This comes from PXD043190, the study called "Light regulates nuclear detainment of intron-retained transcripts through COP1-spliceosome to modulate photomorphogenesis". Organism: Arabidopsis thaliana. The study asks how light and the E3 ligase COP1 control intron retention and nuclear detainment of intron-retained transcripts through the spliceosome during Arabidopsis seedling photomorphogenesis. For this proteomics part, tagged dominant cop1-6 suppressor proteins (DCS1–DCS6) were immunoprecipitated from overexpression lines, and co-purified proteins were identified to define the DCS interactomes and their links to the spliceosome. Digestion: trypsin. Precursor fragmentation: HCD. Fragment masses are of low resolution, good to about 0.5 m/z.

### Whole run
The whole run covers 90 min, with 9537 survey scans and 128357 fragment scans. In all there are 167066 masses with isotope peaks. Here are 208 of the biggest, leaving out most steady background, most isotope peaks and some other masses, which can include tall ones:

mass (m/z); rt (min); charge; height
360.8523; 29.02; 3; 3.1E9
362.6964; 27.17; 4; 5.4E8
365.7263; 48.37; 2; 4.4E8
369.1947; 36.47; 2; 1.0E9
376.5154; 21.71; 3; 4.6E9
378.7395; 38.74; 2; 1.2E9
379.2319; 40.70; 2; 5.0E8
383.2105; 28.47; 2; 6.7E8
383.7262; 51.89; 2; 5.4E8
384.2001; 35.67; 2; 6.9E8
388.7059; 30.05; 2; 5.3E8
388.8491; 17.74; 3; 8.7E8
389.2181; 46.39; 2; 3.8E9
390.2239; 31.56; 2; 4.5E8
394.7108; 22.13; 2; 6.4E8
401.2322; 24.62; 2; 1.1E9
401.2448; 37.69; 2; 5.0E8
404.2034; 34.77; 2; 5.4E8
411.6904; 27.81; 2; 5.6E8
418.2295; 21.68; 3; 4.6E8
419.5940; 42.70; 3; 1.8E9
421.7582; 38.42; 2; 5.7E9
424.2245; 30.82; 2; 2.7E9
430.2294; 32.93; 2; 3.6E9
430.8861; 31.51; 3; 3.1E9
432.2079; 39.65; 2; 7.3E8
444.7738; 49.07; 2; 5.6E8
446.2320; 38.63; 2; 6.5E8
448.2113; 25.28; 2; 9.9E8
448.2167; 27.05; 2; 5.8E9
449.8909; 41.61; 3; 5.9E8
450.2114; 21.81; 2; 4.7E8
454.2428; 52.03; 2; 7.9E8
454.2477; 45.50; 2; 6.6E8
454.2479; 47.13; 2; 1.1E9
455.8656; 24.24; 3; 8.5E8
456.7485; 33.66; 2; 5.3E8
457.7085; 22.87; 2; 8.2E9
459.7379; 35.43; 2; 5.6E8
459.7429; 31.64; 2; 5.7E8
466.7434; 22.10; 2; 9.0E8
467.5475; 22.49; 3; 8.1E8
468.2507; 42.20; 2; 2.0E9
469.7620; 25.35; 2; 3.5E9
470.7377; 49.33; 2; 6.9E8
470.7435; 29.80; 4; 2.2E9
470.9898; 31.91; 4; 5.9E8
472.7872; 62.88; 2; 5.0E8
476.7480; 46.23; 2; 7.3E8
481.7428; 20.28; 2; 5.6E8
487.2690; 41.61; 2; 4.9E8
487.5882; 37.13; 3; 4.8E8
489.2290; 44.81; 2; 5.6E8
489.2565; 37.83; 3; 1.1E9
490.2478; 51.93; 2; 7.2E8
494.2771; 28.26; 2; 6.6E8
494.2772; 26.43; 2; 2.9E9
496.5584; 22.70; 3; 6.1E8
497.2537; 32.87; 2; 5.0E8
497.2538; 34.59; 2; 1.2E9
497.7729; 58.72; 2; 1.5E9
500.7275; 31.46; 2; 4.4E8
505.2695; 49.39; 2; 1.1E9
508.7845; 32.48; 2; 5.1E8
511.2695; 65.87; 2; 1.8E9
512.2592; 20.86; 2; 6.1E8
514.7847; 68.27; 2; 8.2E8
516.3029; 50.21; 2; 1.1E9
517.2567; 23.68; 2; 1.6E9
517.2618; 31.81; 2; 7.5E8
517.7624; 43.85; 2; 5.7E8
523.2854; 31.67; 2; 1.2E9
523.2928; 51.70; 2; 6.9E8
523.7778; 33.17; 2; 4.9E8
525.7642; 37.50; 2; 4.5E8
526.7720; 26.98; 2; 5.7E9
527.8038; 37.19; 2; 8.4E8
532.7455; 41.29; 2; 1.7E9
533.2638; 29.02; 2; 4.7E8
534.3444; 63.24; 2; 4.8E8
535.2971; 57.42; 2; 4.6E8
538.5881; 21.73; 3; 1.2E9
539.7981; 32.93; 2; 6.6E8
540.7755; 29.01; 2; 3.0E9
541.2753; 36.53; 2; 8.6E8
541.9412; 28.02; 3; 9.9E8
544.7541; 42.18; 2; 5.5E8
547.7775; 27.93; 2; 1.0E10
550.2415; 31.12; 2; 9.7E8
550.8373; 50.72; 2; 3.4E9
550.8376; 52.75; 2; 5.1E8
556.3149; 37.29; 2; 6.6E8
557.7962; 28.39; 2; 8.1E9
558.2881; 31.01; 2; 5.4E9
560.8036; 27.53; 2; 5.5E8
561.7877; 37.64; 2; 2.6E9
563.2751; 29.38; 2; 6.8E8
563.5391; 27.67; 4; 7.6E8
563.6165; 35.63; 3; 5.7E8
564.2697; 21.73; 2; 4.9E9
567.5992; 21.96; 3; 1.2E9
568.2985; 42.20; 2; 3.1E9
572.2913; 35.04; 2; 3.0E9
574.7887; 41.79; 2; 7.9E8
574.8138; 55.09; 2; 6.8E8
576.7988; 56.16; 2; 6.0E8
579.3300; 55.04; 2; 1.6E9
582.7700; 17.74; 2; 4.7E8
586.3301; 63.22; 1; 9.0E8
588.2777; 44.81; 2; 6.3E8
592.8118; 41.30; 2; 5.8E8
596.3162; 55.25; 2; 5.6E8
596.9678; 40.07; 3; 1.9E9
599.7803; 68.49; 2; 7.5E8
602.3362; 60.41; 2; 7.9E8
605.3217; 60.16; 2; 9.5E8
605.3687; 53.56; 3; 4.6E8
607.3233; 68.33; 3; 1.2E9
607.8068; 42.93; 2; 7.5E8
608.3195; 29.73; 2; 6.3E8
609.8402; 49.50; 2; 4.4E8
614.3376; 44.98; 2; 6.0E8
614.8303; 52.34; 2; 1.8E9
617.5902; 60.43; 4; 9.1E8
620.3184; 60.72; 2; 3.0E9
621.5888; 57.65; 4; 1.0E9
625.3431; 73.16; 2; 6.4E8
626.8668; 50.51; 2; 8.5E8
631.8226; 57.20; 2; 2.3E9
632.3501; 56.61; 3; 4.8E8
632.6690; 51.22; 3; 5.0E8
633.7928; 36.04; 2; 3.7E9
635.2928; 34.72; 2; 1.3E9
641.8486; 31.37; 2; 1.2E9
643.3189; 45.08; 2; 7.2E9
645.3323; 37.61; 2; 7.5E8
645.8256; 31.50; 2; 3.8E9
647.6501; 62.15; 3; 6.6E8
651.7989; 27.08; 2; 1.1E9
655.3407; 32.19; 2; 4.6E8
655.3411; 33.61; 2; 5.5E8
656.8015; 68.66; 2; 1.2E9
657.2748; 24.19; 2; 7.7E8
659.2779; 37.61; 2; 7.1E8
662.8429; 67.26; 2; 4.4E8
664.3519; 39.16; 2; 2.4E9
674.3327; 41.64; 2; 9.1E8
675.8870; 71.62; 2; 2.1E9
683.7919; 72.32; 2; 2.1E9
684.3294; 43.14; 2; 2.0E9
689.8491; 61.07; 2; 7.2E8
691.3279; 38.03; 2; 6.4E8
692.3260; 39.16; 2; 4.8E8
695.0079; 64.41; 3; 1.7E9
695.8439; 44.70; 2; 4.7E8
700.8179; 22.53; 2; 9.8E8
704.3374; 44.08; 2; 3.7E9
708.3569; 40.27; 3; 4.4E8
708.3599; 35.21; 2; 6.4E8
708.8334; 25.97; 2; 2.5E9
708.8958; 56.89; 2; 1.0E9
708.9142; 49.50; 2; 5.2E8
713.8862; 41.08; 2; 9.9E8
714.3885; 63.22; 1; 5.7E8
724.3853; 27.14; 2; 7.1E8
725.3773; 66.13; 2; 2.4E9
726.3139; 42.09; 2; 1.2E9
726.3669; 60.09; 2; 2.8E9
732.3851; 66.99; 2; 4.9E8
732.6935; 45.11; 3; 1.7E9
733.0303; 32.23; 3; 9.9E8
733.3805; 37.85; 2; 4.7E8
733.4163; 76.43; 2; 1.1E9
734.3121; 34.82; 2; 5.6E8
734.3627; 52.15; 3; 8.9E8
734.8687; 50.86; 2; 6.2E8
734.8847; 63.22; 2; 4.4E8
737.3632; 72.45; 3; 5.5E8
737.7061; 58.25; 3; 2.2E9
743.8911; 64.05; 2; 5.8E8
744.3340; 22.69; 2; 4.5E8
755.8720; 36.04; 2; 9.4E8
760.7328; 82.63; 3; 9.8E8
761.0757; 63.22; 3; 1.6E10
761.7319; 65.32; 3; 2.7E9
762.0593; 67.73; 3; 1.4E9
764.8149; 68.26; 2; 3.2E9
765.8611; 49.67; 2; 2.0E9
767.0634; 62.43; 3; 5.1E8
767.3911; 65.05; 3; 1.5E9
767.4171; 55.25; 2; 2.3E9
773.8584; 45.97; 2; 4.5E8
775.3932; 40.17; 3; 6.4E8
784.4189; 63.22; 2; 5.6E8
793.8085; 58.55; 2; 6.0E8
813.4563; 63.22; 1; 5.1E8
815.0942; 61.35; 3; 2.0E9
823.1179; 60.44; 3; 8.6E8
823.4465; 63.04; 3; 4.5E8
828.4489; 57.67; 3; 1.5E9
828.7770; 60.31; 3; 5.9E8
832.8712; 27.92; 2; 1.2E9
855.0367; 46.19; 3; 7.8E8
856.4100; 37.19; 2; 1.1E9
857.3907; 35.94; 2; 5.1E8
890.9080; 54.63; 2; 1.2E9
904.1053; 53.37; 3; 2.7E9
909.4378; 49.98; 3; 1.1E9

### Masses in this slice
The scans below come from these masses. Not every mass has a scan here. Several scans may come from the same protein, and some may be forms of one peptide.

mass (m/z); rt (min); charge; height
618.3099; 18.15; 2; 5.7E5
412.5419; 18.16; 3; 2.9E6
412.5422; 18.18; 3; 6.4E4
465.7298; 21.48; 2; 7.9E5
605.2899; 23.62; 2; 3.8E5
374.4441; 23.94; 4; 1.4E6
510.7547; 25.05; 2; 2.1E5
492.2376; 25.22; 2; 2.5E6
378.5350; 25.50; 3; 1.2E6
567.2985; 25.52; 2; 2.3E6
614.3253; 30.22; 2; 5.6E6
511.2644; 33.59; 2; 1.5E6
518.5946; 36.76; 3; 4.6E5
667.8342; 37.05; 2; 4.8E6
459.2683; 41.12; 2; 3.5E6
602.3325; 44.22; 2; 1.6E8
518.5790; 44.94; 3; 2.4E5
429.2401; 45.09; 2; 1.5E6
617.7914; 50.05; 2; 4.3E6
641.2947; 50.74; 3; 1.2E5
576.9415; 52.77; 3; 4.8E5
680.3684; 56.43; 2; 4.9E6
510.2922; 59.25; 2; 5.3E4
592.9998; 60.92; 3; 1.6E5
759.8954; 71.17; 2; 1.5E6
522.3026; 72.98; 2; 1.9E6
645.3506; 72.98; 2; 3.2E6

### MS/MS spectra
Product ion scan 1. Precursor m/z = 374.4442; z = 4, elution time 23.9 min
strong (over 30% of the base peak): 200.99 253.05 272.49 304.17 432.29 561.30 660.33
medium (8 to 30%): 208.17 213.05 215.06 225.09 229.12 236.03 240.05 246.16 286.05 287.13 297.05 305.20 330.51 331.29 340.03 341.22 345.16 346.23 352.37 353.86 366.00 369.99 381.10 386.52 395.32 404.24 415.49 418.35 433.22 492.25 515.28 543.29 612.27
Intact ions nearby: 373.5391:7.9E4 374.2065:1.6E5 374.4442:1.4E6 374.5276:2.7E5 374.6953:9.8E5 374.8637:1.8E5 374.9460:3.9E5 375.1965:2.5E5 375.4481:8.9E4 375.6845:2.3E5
Peaks accounted for: y2+ 304.17 | b2+ 253.05 | y3+ 432.29 | y4+ 561.30 | y5+ 660.33 | y4-H2O+ 543.29 | b7++ 418.35 | b3+ 381.10 | b6++ 353.86 | y3+ iso1 433.22 | a2+ 225.09 | p-H2O++++ 369.99 | y6++ 395.32
Assignment: DHKPDLEVEKER
P(correct): 0.99
Protein: Probable protein phosphatase 2C 21 (PPC4-2, O81716)

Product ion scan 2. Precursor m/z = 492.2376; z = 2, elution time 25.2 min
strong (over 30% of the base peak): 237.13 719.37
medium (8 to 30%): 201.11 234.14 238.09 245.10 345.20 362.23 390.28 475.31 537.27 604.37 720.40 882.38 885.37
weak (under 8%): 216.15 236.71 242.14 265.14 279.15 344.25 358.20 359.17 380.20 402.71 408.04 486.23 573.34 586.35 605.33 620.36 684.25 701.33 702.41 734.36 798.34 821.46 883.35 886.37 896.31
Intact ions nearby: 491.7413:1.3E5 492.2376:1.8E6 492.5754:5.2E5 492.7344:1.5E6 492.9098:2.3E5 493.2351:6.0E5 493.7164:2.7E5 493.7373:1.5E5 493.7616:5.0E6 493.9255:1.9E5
Peaks accounted for: a2+ 237.13 | y6+ 719.37 | y6+ iso1 720.40 | y5+ 604.37 | y3+ 362.23 | y4+ 475.31 | y2+ 234.14 | y7+ 882.38 | y3-NH3+ 345.20 | b2+ 265.14 | y3-H2O+ 344.25 | y7+ iso1 883.35 | y6-H2O+ 701.33 | b3+ 380.20 | y5-H2O+ 586.35 | y5+ iso1 605.33 | y2-H2O+ 216.15
Assignment: TYDEIQSK
P(correct): 0.99
Protein: Oxygen-evolving enhancer protein 1-1, chloroplastic (PSBO1, P23321) (or a close relative)

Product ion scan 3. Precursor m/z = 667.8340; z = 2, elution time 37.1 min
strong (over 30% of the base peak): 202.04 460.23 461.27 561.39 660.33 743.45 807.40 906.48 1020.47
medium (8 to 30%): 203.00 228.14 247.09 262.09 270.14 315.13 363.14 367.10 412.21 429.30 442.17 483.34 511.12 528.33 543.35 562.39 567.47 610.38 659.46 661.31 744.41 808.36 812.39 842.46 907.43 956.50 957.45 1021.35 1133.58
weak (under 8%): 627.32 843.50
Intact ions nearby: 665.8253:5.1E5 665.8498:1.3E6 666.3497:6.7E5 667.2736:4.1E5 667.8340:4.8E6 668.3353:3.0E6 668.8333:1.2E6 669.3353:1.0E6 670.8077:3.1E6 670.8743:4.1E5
Peaks accounted for: y4+ 460.23 | b2+ 202.04 | y7+ 807.40 | y5+ 561.39 | y9+ 1020.47 | y8+ 906.48 | y4+ iso1 461.27 | y6+ 660.33 | y9+ iso1 1021.35 | y7+ iso1 808.36 | b3+ 315.13 | y8+ iso1 907.43 | y2+ 262.09 | y10+ 1133.58 | y10++ 567.47 | b5-NH3+ or y9++ 511.12 | y6+ iso1 661.31 | b4-NH3+ 412.21 | y4-H2O+ 442.17 | b4+ 429.30 | y5+ iso1 562.39 | y3+ 363.14 | b5+ 528.33 | y5-H2O+ 543.35
Assignment: SNLNVM[Oxidation]VTPTDK
P(correct): 0.99
Protein: Oxygen-evolving enhancer protein 2-1, chloroplastic (PSBP1, Q42029)

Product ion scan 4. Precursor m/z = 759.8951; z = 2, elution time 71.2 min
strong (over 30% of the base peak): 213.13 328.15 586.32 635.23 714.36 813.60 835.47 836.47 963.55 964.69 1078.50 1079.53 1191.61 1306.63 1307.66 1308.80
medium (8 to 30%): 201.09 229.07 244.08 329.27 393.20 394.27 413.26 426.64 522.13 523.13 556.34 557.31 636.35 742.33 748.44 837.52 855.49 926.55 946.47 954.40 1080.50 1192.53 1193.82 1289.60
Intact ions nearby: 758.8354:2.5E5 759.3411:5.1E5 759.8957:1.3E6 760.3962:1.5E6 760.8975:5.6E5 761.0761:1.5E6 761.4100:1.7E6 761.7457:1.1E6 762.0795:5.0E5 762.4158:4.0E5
Peaks accounted for: y9+ 1078.50 | b3+ 328.15 | y7+ 835.47 | y11+ 1306.63 | y8+ 963.55 | y9+ iso1 1079.53 | b2+ 213.13 | y5+ 635.23 | y7+ iso1 836.47 | y10+ 1191.61 | y4+ 522.13 | y3+ 393.20 | y6+ 748.44 | y10+ iso1 1192.53 | y8-NH3+ 946.47 | y11-NH3+ 1289.60 | y5+ iso1 636.35 | b5+ 556.34 | a4+ 413.26
Assignment: VLDLDQSLLESMR
P(correct): 0.99
Protein: 26S proteasome non-ATPase regulatory subunit 6 homolog (RPN7, Q93Y35)

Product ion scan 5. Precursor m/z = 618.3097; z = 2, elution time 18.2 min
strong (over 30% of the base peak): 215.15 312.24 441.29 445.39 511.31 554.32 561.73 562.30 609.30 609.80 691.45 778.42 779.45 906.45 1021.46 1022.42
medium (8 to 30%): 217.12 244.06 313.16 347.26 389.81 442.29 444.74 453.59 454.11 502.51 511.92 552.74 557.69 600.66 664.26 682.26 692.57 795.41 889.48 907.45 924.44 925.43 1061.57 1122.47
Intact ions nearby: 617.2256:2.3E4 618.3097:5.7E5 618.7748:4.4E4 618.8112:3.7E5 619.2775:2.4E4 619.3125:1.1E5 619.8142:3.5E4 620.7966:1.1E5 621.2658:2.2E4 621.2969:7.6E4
Peaks accounted for: y2+ 312.24 | y5+ 691.45 | y6+ 778.42 | y9++ 561.73 | y8++ 511.31 | y8+ 1021.46 | y3+ 441.29 | y4+ 554.32 | p-H2O++ 609.30 | y8+ iso1 1022.42 | y6+ iso1 779.45 | y7+ 906.45 | b2+ 215.15 | y7-H2O++ 444.74 | b8+ 924.44 | b6-H2O+ 664.26 | y5+ iso1 692.57 | b6+ 682.26 | y9+ 1122.47 | y7-NH3+ 889.48 | b7+ 795.41 | b9+ 1061.57 | y9-H2O++ 552.74 | y3+ iso1 442.29
Assignment: LTDQSHIEHR
P(correct): 0.99
Protein: Protein DJ-1 homolog B (DJ1B, Q9MAH3)

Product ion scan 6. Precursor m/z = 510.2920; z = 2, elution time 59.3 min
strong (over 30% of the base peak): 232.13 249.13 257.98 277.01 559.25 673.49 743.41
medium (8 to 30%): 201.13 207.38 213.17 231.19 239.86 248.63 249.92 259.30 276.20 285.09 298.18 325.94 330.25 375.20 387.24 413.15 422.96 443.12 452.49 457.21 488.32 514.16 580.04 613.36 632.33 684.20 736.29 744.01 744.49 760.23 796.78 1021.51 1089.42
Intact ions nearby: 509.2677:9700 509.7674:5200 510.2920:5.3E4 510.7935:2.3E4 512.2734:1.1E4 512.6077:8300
Peaks accounted for: y5+ 559.25 | y7+ 743.41 | b2+ 277.01 | a2+ 249.13 | y4+ 488.32 | y3+ 375.20 | b3-H2O+ 330.25 | b5-H2O+ 514.16 | b4-H2O+ 443.12 | y2+ 276.20
Assignment: EFALAIVEK
P(correct): 0.99
Protein: Protein DJ-1 homolog B (DJ1B, Q9MAH3)

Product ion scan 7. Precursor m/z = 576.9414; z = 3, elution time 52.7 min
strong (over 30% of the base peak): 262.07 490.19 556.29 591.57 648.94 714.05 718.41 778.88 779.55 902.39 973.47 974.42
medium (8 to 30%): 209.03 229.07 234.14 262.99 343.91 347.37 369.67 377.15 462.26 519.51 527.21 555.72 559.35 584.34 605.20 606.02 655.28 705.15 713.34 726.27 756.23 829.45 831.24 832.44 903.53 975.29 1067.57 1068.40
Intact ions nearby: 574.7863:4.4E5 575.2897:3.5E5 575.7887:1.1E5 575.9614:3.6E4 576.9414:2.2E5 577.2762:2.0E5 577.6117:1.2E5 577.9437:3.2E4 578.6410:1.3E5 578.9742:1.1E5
Peaks accounted for: y14++ 778.88 | y9+ 973.47 | y2+ 262.07 | y10++ 556.29 | y11++ 591.57 | y6+ 718.41 | y12++ 648.94 | y8+ 902.39 | y4+ 490.19 | y9+ iso1 974.42 | y5+ 605.20 | y15++ 829.45 | y14+++ 519.51 | b7+ 756.23 | y3+ 377.15 | y13++ 713.34
Assignment: ATMEDAHAAILDLDDK
P(correct): 0.99
Protein: Probable protein phosphatase 2C 21 (PPC4-2, O81716)

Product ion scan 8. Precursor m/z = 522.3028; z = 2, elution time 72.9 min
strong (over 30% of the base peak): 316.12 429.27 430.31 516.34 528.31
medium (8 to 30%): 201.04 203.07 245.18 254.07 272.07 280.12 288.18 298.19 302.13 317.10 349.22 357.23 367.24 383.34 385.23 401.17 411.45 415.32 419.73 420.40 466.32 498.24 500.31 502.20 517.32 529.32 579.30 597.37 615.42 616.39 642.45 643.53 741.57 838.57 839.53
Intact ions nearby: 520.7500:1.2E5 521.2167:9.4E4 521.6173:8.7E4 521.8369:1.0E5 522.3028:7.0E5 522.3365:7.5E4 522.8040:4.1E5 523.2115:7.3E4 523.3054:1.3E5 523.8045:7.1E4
Peaks accounted for: b3+ 316.12 | y4+ or b4+ 429.27 | y5+ 516.34 | b5+ 528.31 | a5+ 500.31 | y6+ 615.42 | b6-H2O+ or y6-H2O+ 597.37 | y2+ 245.18 | a4+ 401.17 | b3-H2O+ 298.19 | y6+ iso1 616.39 | b2+ 203.07 | y5+ iso1 517.32 | a3+ 288.18
Assignment: SDIIVSPSIL
P(correct): 0.99
Protein: Ribulose-5-phosphate-3-epimerase, chloroplastic (RPE, Q9SAU2)

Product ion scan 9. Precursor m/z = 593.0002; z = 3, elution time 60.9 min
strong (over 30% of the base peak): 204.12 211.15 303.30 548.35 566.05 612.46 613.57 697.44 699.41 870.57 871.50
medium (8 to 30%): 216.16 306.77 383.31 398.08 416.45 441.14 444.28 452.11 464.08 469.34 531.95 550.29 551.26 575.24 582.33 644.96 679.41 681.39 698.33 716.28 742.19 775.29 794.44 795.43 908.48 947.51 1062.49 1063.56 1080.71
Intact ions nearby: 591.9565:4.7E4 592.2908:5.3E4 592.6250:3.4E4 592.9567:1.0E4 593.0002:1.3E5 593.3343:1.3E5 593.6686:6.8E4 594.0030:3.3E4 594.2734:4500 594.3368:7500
Peaks accounted for: y7+ 699.41 | b7+ 697.44 | y9+ 870.57 | y6+ 612.46 | y2+ 204.12 | y3+ 303.30 | y9+ iso1 871.50 | y6+ iso1 613.57 | y11+ 1080.71 | b7+ iso1 698.33 | y11-H2O++ 531.95 | b8+ 794.44 | b14++ 681.39 | y4+ 416.45 | b6+ 582.33 | y6++ 306.77 | b5+ 469.34 | b10-NH3+ 947.51 | b7-H2O+ 679.41
Assignment: GPVTNIDPIGNSPVIVGK
P(correct): 0.99
Protein: Hydroxyproline O-arabinosyltransferase 1 (HPAT1, Q8W4E6)

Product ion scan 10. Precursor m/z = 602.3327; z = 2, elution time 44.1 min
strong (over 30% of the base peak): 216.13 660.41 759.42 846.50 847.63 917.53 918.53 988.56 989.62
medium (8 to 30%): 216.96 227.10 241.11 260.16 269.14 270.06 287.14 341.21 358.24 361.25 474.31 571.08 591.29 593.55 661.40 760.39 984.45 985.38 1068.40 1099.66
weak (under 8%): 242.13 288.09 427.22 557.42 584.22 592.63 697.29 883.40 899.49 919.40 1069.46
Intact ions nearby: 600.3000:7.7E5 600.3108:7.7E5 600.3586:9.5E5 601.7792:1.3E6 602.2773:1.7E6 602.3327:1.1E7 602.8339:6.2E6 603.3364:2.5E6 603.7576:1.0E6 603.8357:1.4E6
Peaks accounted for: b2+ 216.13 | y9+ 917.53 | y8+ 846.50 | y10+ 988.56 | y6+ 660.41 | y10+ iso1 989.62 | y9+ iso1 918.53 | y8+ iso1 847.63 | y7+ 759.42 | b3+ 287.14 | y3+ 361.25 | b3-H2O+ 269.14 | y4+ 474.31 | y6+ iso1 661.40 | y7+ iso1 760.39 | p-H2O++ 593.55 | b4+ 358.24 | y2+ 260.16 | b4-NH3+ 341.21 | b5-H2O+ 427.22 | b7-NH3+ 584.22 | y9-H2O+ 899.49
Assignment: NTAASVGEITLK
P(correct): 0.99
Protein: Oxygen-evolving enhancer protein 1-1, chloroplastic (PSBO1, P23321) (or a close relative)

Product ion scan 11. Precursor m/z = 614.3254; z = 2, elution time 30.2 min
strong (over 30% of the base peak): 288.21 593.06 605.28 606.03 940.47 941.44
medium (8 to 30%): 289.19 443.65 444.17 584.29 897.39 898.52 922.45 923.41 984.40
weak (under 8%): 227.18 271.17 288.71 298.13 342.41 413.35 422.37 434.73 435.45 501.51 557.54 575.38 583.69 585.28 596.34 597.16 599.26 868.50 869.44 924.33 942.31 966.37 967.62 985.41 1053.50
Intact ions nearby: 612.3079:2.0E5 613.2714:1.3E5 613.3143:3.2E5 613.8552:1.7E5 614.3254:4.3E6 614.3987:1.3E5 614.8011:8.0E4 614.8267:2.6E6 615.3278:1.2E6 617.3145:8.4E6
Peaks accounted for: -
Assignment: unknown

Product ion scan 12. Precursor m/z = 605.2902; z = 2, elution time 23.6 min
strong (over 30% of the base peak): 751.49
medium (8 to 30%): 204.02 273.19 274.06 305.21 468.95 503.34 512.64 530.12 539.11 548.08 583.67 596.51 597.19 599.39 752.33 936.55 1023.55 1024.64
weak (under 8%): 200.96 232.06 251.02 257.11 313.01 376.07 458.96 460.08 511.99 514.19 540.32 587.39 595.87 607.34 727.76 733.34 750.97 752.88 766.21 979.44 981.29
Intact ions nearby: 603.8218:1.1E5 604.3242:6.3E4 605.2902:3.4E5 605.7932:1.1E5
Peaks accounted for: y7+ 751.49 | y7+ iso1 752.33 | y10++ 512.64 | p-H2O++ 596.51 | y2+ 204.02 | y9+ 936.55 | y10+ 1023.55 | p-NH3++ 597.19 | y11++ 548.08 | y3+ 305.21 | y9++ 468.95 | y10-H2O++ 503.34 | y10+ iso1 1024.64 | b4-H2O+ 313.01 | y7-H2O+ 733.34 | b3-NH3+ 257.11
Assignment: DASGKPDSFTGK
P(correct): 0.99
Protein: Oxygen-evolving enhancer protein 1-1, chloroplastic (PSBO1, P23321)

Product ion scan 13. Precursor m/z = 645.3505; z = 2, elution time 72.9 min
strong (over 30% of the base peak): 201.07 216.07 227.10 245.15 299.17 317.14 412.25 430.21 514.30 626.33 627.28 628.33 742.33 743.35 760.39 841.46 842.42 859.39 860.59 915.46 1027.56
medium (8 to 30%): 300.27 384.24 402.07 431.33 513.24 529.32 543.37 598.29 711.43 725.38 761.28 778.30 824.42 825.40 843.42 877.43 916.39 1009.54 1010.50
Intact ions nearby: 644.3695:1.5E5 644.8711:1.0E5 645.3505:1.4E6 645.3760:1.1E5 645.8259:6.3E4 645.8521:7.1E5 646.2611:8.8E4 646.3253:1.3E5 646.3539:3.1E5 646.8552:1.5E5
Peaks accounted for: b2+ 216.07 | b8+ 859.39 | b7+ 760.39 | y2+ 245.15 | b4+ 430.21 | b7-NH3+ 743.35 | b3-H2O+ 299.17 | b4-H2O+ 412.25 | b3+ 317.14 | b7-H2O+ 742.33 | y2-H2O+ 227.10 | b5-NH3+ 514.30 | b5-H2O+ 513.24 | b7+ iso1 761.28
Assignment: SQTITDNVVSIL
P(correct): 0.99
Protein: Exocyst complex component EXO70A1 (EXO70A1, Q9LZD3)

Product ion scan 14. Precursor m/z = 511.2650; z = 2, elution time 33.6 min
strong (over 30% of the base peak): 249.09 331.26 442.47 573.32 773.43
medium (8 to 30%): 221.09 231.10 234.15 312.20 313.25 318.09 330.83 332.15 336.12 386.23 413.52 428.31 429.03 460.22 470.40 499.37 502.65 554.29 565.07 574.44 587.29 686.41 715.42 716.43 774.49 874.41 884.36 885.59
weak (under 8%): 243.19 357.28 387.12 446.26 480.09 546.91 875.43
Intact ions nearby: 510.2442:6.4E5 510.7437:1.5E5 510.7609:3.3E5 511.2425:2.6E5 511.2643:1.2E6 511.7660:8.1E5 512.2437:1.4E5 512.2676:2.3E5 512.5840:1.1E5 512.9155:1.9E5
Peaks accounted for: y3+ 331.26 | y5+ 573.32 | y7+ 773.43 | b2+ 249.09 | b2-H2O+ 231.10 | y5+ iso1 574.44 | y7+ iso1 774.49 | y4+ 460.22 | y6+ 686.41 | a2+ 221.09 | y8+ 874.41 | y2+ 234.15 | y3-H2O+ 313.25 | b3-H2O+ 318.09 | b3+ 336.12 | b8+ 875.43
Assignment: M[Oxidation]TSILEPSK
P(correct): 0.99
Protein: a variant or close relative of Pyruvate kinase (At3g52990, Q94KE3)

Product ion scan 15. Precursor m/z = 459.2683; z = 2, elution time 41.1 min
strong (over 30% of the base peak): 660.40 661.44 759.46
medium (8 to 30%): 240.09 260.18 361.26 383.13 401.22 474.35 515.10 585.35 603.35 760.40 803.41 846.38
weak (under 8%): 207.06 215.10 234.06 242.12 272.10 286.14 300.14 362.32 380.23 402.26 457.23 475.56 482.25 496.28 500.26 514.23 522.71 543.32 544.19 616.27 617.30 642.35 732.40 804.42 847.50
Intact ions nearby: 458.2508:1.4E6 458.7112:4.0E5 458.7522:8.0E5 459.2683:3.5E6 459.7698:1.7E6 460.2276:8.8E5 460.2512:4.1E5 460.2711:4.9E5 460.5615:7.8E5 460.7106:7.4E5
Against scan 10, the neutral mass is about 286.13 Da lighter. Shared peaks include scan 10's y2+, y3+, y4+, y6+, y7+ and y8+.
Peaks accounted for: y6+ 660.40 | y6+ iso1 661.44 | y7+ 759.46 | y3+ 361.26 | y5-H2O+ 585.35 | y7+ iso1 760.40 | y4+ 474.35 | y2+ 260.18 | y8+ 846.38 | b3-H2O+ 240.09 | y5+ 603.35 | y7++ 380.23 | y3+ iso1 362.32 | y8+ iso1 847.50 | y6-H2O+ 642.35 | y4-NH3+ 457.23 | y2-H2O+ 242.12
Assignment: ASVGEITLK
P(correct): 0.99
Protein: Oxygen-evolving enhancer protein 1-1, chloroplastic (PSBO1, P23321) (or a close relative)

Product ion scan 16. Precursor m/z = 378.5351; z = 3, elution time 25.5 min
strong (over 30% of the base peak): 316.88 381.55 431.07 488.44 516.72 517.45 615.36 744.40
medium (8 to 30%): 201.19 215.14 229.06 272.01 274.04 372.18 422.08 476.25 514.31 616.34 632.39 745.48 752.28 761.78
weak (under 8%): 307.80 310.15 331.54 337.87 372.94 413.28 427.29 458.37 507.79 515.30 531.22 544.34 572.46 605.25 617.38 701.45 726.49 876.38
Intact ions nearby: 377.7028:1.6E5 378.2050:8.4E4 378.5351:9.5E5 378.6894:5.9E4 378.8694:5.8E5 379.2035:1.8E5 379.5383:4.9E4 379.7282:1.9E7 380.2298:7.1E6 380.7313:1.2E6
Peaks accounted for: y7++ 431.07 | y9++ 516.72 | y8++ 488.44 | y5++ 316.88 | y6++ 381.55 | y4-NH3+ 514.31 | y6-H2O++ 372.18 | b3+ 274.04 | y5+ 632.39 | y3-NH3+ 427.29 | y4-NH3+ iso1 515.30 | y5-H2O++ 307.80 | y9-H2O++ 507.79 | y4+ 531.22
Assignment: TGDVETSLRR
P(correct): 0.99
Protein: Probable protein phosphatase 2C 21 (PPC4-2, O81716)

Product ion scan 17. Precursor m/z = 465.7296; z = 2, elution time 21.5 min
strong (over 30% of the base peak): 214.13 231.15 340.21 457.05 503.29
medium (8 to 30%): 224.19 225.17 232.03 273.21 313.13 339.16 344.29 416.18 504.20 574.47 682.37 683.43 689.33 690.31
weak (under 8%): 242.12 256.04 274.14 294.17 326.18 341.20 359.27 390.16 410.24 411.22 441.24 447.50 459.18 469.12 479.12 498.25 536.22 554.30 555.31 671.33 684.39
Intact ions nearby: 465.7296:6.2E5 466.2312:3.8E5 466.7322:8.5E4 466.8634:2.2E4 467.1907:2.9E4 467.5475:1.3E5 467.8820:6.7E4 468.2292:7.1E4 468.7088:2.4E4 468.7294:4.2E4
Peaks accounted for: y2+ 231.15 | p-H2O++ 457.05 | b3-NH3+ 340.21 | a2+ 214.13 | y5+ 503.29 | y7+ 689.33 | b7-H2O+ 682.37 | b2-NH3+ 225.17 | b2-H2O+ 224.19 | y4+ 416.18 | b7-H2O+ iso1 683.43 | b3-H2O+ 339.16 | y7+ iso1 690.31 | y5+ iso1 504.20 | b4-NH3+ 411.22 | b6-H2O+ 554.30 | b4-H2O+ 410.24 | y3+ 359.27 | b5-NH3+ 498.25 | y7-H2O+ 671.33 | b2+ 242.12
Assignment: QLDASGKPD
P(correct): 0.99
Protein: Oxygen-evolving enhancer protein 1-1, chloroplastic (PSBO1, P23321)

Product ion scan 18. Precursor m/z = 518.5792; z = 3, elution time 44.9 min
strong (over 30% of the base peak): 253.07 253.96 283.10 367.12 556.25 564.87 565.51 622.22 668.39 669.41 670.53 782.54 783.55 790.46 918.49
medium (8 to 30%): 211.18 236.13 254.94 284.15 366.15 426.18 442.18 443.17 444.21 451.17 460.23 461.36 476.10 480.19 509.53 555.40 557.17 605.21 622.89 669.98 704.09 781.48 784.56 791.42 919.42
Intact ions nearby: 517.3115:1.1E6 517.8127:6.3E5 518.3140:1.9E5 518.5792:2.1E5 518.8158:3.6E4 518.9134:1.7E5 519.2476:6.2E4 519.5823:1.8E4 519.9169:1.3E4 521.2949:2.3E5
Peaks accounted for: y10++ 564.87 | a2+ 283.10 | y7+ 790.46 | y8+ 918.49 | y6++ 367.12 | y11++ 622.22 | y12++ 704.09 | y5+ 605.21 | y7+ iso1 791.42 | b3+ 426.18 | y8+ iso1 919.42 | y4+ 476.10
Assignment: FYDPLQGKEDADR
P(correct): 0.99
Protein: Small ribosomal subunit protein bS16cy (RPS16-1, O65686)

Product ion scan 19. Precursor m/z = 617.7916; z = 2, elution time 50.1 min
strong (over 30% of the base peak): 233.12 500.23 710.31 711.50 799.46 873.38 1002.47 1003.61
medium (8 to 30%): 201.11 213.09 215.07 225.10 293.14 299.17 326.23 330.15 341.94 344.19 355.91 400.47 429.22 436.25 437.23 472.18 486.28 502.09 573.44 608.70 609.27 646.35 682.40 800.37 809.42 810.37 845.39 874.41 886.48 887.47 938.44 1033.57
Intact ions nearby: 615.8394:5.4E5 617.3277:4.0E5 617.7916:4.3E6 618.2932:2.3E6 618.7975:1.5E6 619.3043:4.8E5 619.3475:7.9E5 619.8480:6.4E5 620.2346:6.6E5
Peaks accounted for: b7+ 710.31 | y2+ 233.12 | b5+ 500.23 | b9+ 1002.47 | b8+ 873.38 | b7+ iso1 711.50 | b9+ iso1 1003.61 | b2+ 225.10 | b6++ 299.17 | b8+ iso1 874.41 | b4+ 429.22 | a8+ 845.39 | y3-H2O+ 344.19 | a5+ 472.18 | b7++ 355.91 | p-H2O++ 608.70
Assignment: SHGM[Oxidation]APLYETL
P(correct): 0.99
Protein: 26S proteasome non-ATPase regulatory subunit 6 homolog (RPN7, Q93Y35)

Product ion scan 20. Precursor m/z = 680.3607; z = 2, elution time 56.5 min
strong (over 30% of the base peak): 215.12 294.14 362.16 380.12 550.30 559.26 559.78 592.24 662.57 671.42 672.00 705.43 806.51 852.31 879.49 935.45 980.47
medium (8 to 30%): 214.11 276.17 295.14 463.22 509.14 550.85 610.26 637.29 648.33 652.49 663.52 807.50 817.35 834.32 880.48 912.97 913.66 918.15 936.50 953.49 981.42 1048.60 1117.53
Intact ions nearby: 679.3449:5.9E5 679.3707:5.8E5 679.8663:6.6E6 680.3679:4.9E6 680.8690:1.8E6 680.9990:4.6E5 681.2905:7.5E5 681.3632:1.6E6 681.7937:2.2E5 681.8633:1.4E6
Peaks accounted for: y9++ 559.26 | p-H2O++ 671.42 | y2+ 294.14 | b3+ 380.12 | y8+ 980.47 | b3-H2O+ or b6++ 362.16 | b7+ 852.31 | y7+ 879.49 | a2+ 215.12 | b5-H2O+ 592.24 | y8+ iso1 981.42 | b5+ 610.26 | b8+ 953.49 | b4-H2O+ 463.22 | y7+ iso1 880.48 | y5+ 637.29 | y9+ 1117.53 | b7-H2O+ 834.32 | y2-H2O+ 276.17
Assignment: ELHTEIETIFK
P(correct): 0.99
Protein: Exocyst complex component EXO70A1 (EXO70A1, Q9LZD3)

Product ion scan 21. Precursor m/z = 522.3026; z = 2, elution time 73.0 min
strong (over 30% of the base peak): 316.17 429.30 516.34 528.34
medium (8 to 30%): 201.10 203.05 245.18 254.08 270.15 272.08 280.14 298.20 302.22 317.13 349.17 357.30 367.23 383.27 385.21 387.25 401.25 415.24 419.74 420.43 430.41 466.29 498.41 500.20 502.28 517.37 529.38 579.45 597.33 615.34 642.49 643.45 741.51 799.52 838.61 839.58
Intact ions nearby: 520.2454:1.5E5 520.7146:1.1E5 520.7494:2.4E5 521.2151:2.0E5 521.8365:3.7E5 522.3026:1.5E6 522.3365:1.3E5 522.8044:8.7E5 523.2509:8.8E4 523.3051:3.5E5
The same precursor as scan 8 and at about the same time. Recurring here: that scan's b2+, b3+, b5+, y2+ and y5+.
Peaks accounted for: b3+ 316.17 | y4+ or b4+ 429.30 | y5+ 516.34 | b5+ 528.34 | y2+ 245.18 | b6-H2O+ or y6-H2O+ 597.33 | a4+ 401.25 | b2+ 203.05 | y6+ or b6+ 615.34 | y5+ iso1 517.37 | b3-H2O+ 298.20 | b8+ 799.52
Assignment: SDIIVSPSIL
P(correct): 0.99
Protein: Ribulose-5-phosphate-3-epimerase, chloroplastic (RPE, Q9SAU2)

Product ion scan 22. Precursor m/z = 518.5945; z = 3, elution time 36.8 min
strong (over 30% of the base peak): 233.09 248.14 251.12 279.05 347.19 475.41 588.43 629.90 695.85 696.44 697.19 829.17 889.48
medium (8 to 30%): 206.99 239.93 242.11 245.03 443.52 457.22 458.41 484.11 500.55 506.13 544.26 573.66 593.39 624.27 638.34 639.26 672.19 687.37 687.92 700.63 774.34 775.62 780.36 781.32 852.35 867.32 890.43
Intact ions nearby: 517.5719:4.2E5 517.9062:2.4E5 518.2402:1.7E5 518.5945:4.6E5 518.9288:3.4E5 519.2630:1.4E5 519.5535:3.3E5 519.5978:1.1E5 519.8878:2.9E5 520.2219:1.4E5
Peaks accounted for: y5+ 588.43 | y12++ 695.85 | y2+ 248.14 | y3+ 347.19 | a2+ 251.12 | y8+ 889.48 | y4+ 475.41 | b2+ 279.05 | b8++ 484.11 | b7+ 867.32 | y6+ 687.37 | y10++ 573.66 | y4-H2O+ 457.22 | y11++ 638.34 | y8+ iso1 890.43 | y7+ 774.34 | b6+ 780.36
Assignment: YDEEKDSVLQVTK
P(correct): 0.99
Protein: Early nodulin-like protein 13 (ENODL13, Q8LC95)

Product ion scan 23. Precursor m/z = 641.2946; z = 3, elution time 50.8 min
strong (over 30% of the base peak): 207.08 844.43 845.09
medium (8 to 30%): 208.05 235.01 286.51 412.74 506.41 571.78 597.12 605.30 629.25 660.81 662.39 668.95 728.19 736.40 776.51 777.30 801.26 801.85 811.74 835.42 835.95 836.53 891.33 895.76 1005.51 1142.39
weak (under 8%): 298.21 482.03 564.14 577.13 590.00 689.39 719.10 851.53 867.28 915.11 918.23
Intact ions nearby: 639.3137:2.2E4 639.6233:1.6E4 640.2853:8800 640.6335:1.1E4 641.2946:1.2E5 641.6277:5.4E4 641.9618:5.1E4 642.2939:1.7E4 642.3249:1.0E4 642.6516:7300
Peaks accounted for: a2+ 207.08 | y16++ 844.43 | y14++ 736.40 | y6+ 662.39 | b2+ 235.01 | y15++ 801.26 | y5+ 605.30 | y9+ 891.33 | y16-H2O++ 835.42 | y10+ 1005.51 | y8+ 776.51 | y12++ 629.25 | y11++ 571.78 | y4+ 506.41 | y11+ 1142.39 | y17++ 918.23
Assignment: SFSETLDHNDGGGVMSLR
P(correct): 0.99
Protein: Cytochrome P450 81D1 (CYP81D1, Q9FG65)

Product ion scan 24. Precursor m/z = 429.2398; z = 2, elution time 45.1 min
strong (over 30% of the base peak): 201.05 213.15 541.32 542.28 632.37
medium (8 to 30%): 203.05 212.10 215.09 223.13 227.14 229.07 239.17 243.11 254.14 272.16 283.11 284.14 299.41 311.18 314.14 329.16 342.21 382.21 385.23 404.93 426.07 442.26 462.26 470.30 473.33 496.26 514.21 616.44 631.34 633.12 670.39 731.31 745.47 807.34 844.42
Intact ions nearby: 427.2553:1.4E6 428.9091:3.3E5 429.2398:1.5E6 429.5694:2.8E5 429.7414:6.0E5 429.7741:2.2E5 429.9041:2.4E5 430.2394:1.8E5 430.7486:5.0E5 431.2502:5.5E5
Peaks accounted for: b6+ 541.32 | b2+ 213.15 | a3+ 314.14 | y2+ 203.05 | b3+ 342.21 | b5+ 470.30
Assignment: VIEAGANAL
P(correct): 0.98
Protein: Ribulose-5-phosphate-3-epimerase, chloroplastic (RPE, Q9SAU2)

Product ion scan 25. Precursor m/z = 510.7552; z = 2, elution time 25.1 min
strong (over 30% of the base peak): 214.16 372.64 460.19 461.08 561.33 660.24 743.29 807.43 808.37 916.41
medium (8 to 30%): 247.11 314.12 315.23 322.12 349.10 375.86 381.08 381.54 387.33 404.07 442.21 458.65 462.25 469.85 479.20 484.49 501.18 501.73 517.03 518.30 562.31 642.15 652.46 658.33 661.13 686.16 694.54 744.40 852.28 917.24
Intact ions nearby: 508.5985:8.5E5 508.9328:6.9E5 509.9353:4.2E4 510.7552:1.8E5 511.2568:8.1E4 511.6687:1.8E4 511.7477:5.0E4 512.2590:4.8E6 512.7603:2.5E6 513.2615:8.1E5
Relative to scan 3, this peptide measures about 314.16 Da lighter. The peaks in common include that scan's y5+, y6+ and y7+. Moved by the same mass: that scan's b5+ to 214.16 (b2+ here).
Peaks accounted for: y7+ 807.43 | y5+ 561.33 | y4+ or b4+ 460.19 | y7+ iso1 808.37 | y6+ 660.24 | b2+ 214.16 | p-H2O++ 501.73 | y5+ iso1 562.31 | b4-H2O+ or y4-H2O+ 442.21 | b6+ 658.33 | y6+ iso1 661.13
Assignment: NVM[Oxidation]VTPTDK
P(correct): 0.99
Protein: Oxygen-evolving enhancer protein 2-1, chloroplastic (PSBP1, Q42029)

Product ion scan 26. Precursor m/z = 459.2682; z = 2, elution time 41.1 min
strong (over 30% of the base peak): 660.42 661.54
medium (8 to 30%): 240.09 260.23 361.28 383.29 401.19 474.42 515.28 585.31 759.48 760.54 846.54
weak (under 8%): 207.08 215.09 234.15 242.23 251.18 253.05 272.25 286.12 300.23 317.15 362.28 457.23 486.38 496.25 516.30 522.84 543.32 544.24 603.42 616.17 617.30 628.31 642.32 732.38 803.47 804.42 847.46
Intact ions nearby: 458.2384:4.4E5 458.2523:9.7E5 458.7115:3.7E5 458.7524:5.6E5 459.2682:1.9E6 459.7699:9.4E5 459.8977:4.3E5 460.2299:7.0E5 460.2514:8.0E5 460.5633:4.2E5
Same precursor as scan 15 and at about the same time. The peaks in common include that scan's y2+, y3+, y4+, y5+, y6+, y7+ and y8+.
Peaks accounted for: y6+ 660.42 | y6+ iso1 661.54 | y7+ 759.48 | y3+ 361.28 | y7+ iso1 760.54 | y5-H2O+ 585.31 | y2+ 260.23 | y4+ 474.42 | y8+ 846.54 | b3-H2O+ 240.09 | y5+ 603.42 | y2-H2O+ 242.23 | y8+ iso1 847.46 | y3+ iso1 362.28 | y6-H2O+ 642.32
Assignment: ASVGEITLK
P(correct): 0.99
Protein: Oxygen-evolving enhancer protein 1-1, chloroplastic (PSBO1, P23321) (or a close relative)

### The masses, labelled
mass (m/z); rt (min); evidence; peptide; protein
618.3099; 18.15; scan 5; LTDQSHIEHR; DJ1B
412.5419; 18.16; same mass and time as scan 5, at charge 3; LTDQSHIEHR; DJ1B
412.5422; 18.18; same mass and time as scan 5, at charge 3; LTDQSHIEHR; DJ1B
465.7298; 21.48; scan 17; QLDASGKPD; PSBO1
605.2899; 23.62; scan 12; DASGKPDSFTGK; PSBO1
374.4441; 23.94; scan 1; DHKPDLEVEKER; PPC4-2
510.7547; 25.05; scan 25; NVM[Oxidation]VTPTDK; PSBP1
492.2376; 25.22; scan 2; TYDEIQSK; PSBO1 (or a close relative)
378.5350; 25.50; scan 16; TGDVETSLRR; PPC4-2
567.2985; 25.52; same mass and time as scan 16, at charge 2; TGDVETSLRR; PPC4-2
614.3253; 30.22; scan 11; unknown; -
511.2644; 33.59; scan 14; M[Oxidation]TSILEPSK; a variant or close relative of Pyruvate kinase (Q94KE3)
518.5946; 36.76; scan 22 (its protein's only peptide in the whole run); YDEEKDSVLQVTK; ENODL13 (rests on one peptide)
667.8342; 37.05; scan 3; SNLNVM[Oxidation]VTPTDK; PSBP1
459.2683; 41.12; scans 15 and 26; ASVGEITLK; PSBO1 (or a close relative)
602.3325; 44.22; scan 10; NTAASVGEITLK; PSBO1 (or a close relative)
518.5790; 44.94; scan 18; FYDPLQGKEDADR; RPS16-1
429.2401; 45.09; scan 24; VIEAGANAL; RPE
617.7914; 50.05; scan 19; SHGM[Oxidation]APLYETL; RPN7
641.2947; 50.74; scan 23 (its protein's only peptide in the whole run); SFSETLDHNDGGGVMSLR; CYP81D1 (rests on one peptide)
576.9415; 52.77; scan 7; ATMEDAHAAILDLDDK; PPC4-2
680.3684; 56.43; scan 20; ELHTEIETIFK; EXO70A1
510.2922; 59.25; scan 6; EFALAIVEK; DJ1B
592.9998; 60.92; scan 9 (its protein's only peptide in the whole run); GPVTNIDPIGNSPVIVGK; HPAT1 (rests on one peptide)
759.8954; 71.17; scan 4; VLDLDQSLLESMR; RPN7
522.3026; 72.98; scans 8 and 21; SDIIVSPSIL; RPE
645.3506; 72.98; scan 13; SQTITDNVVSIL; EXO70A1

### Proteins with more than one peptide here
- Scans 1, 7 and 16: 3 peptides of Probable protein phosphatase 2C 21 (PPC4-2, O81716). These scans cover residues 34-49, 84-93 and 197-208 of its 355 residues.
- Scans 2, 10, 12, 15, 17 and 26: 5 peptides of Oxygen-evolving enhancer protein 1-1, chloroplastic (PSBO1, P23321). These scans cover residues 93-100, 217-230 and 277-288 of its 332 residues. 3 of the peptides could also come from a close relative.
- Scans 3 and 25: 2 peptides of Oxygen-evolving enhancer protein 2-1, chloroplastic (PSBP1, Q42029). These scans cover residues 134-145 of its 263 residues.
- Scans 4 and 19: 2 peptides of 26S proteasome non-ATPase regulatory subunit 6 homolog (RPN7, Q93Y35). These scans cover residues 45-55 and 60-72 of its 387 residues.
- Scans 5 and 6: 2 peptides of Protein DJ-1 homolog B (DJ1B, Q9MAH3). These scans cover residues 387-396 and 414-422 of its 438 residues.
- Scans 8, 21 and 24: 2 peptides of Ribulose-5-phosphate-3-epimerase, chloroplastic (RPE, Q9SAU2). These scans cover residues 56-65 and 243-251 of its 281 residues.
- Scans 13 and 20: 2 peptides of Exocyst complex component EXO70A1 (EXO70A1, Q9LZD3). These scans cover residues 24-35 and 344-354 of its 638 residues.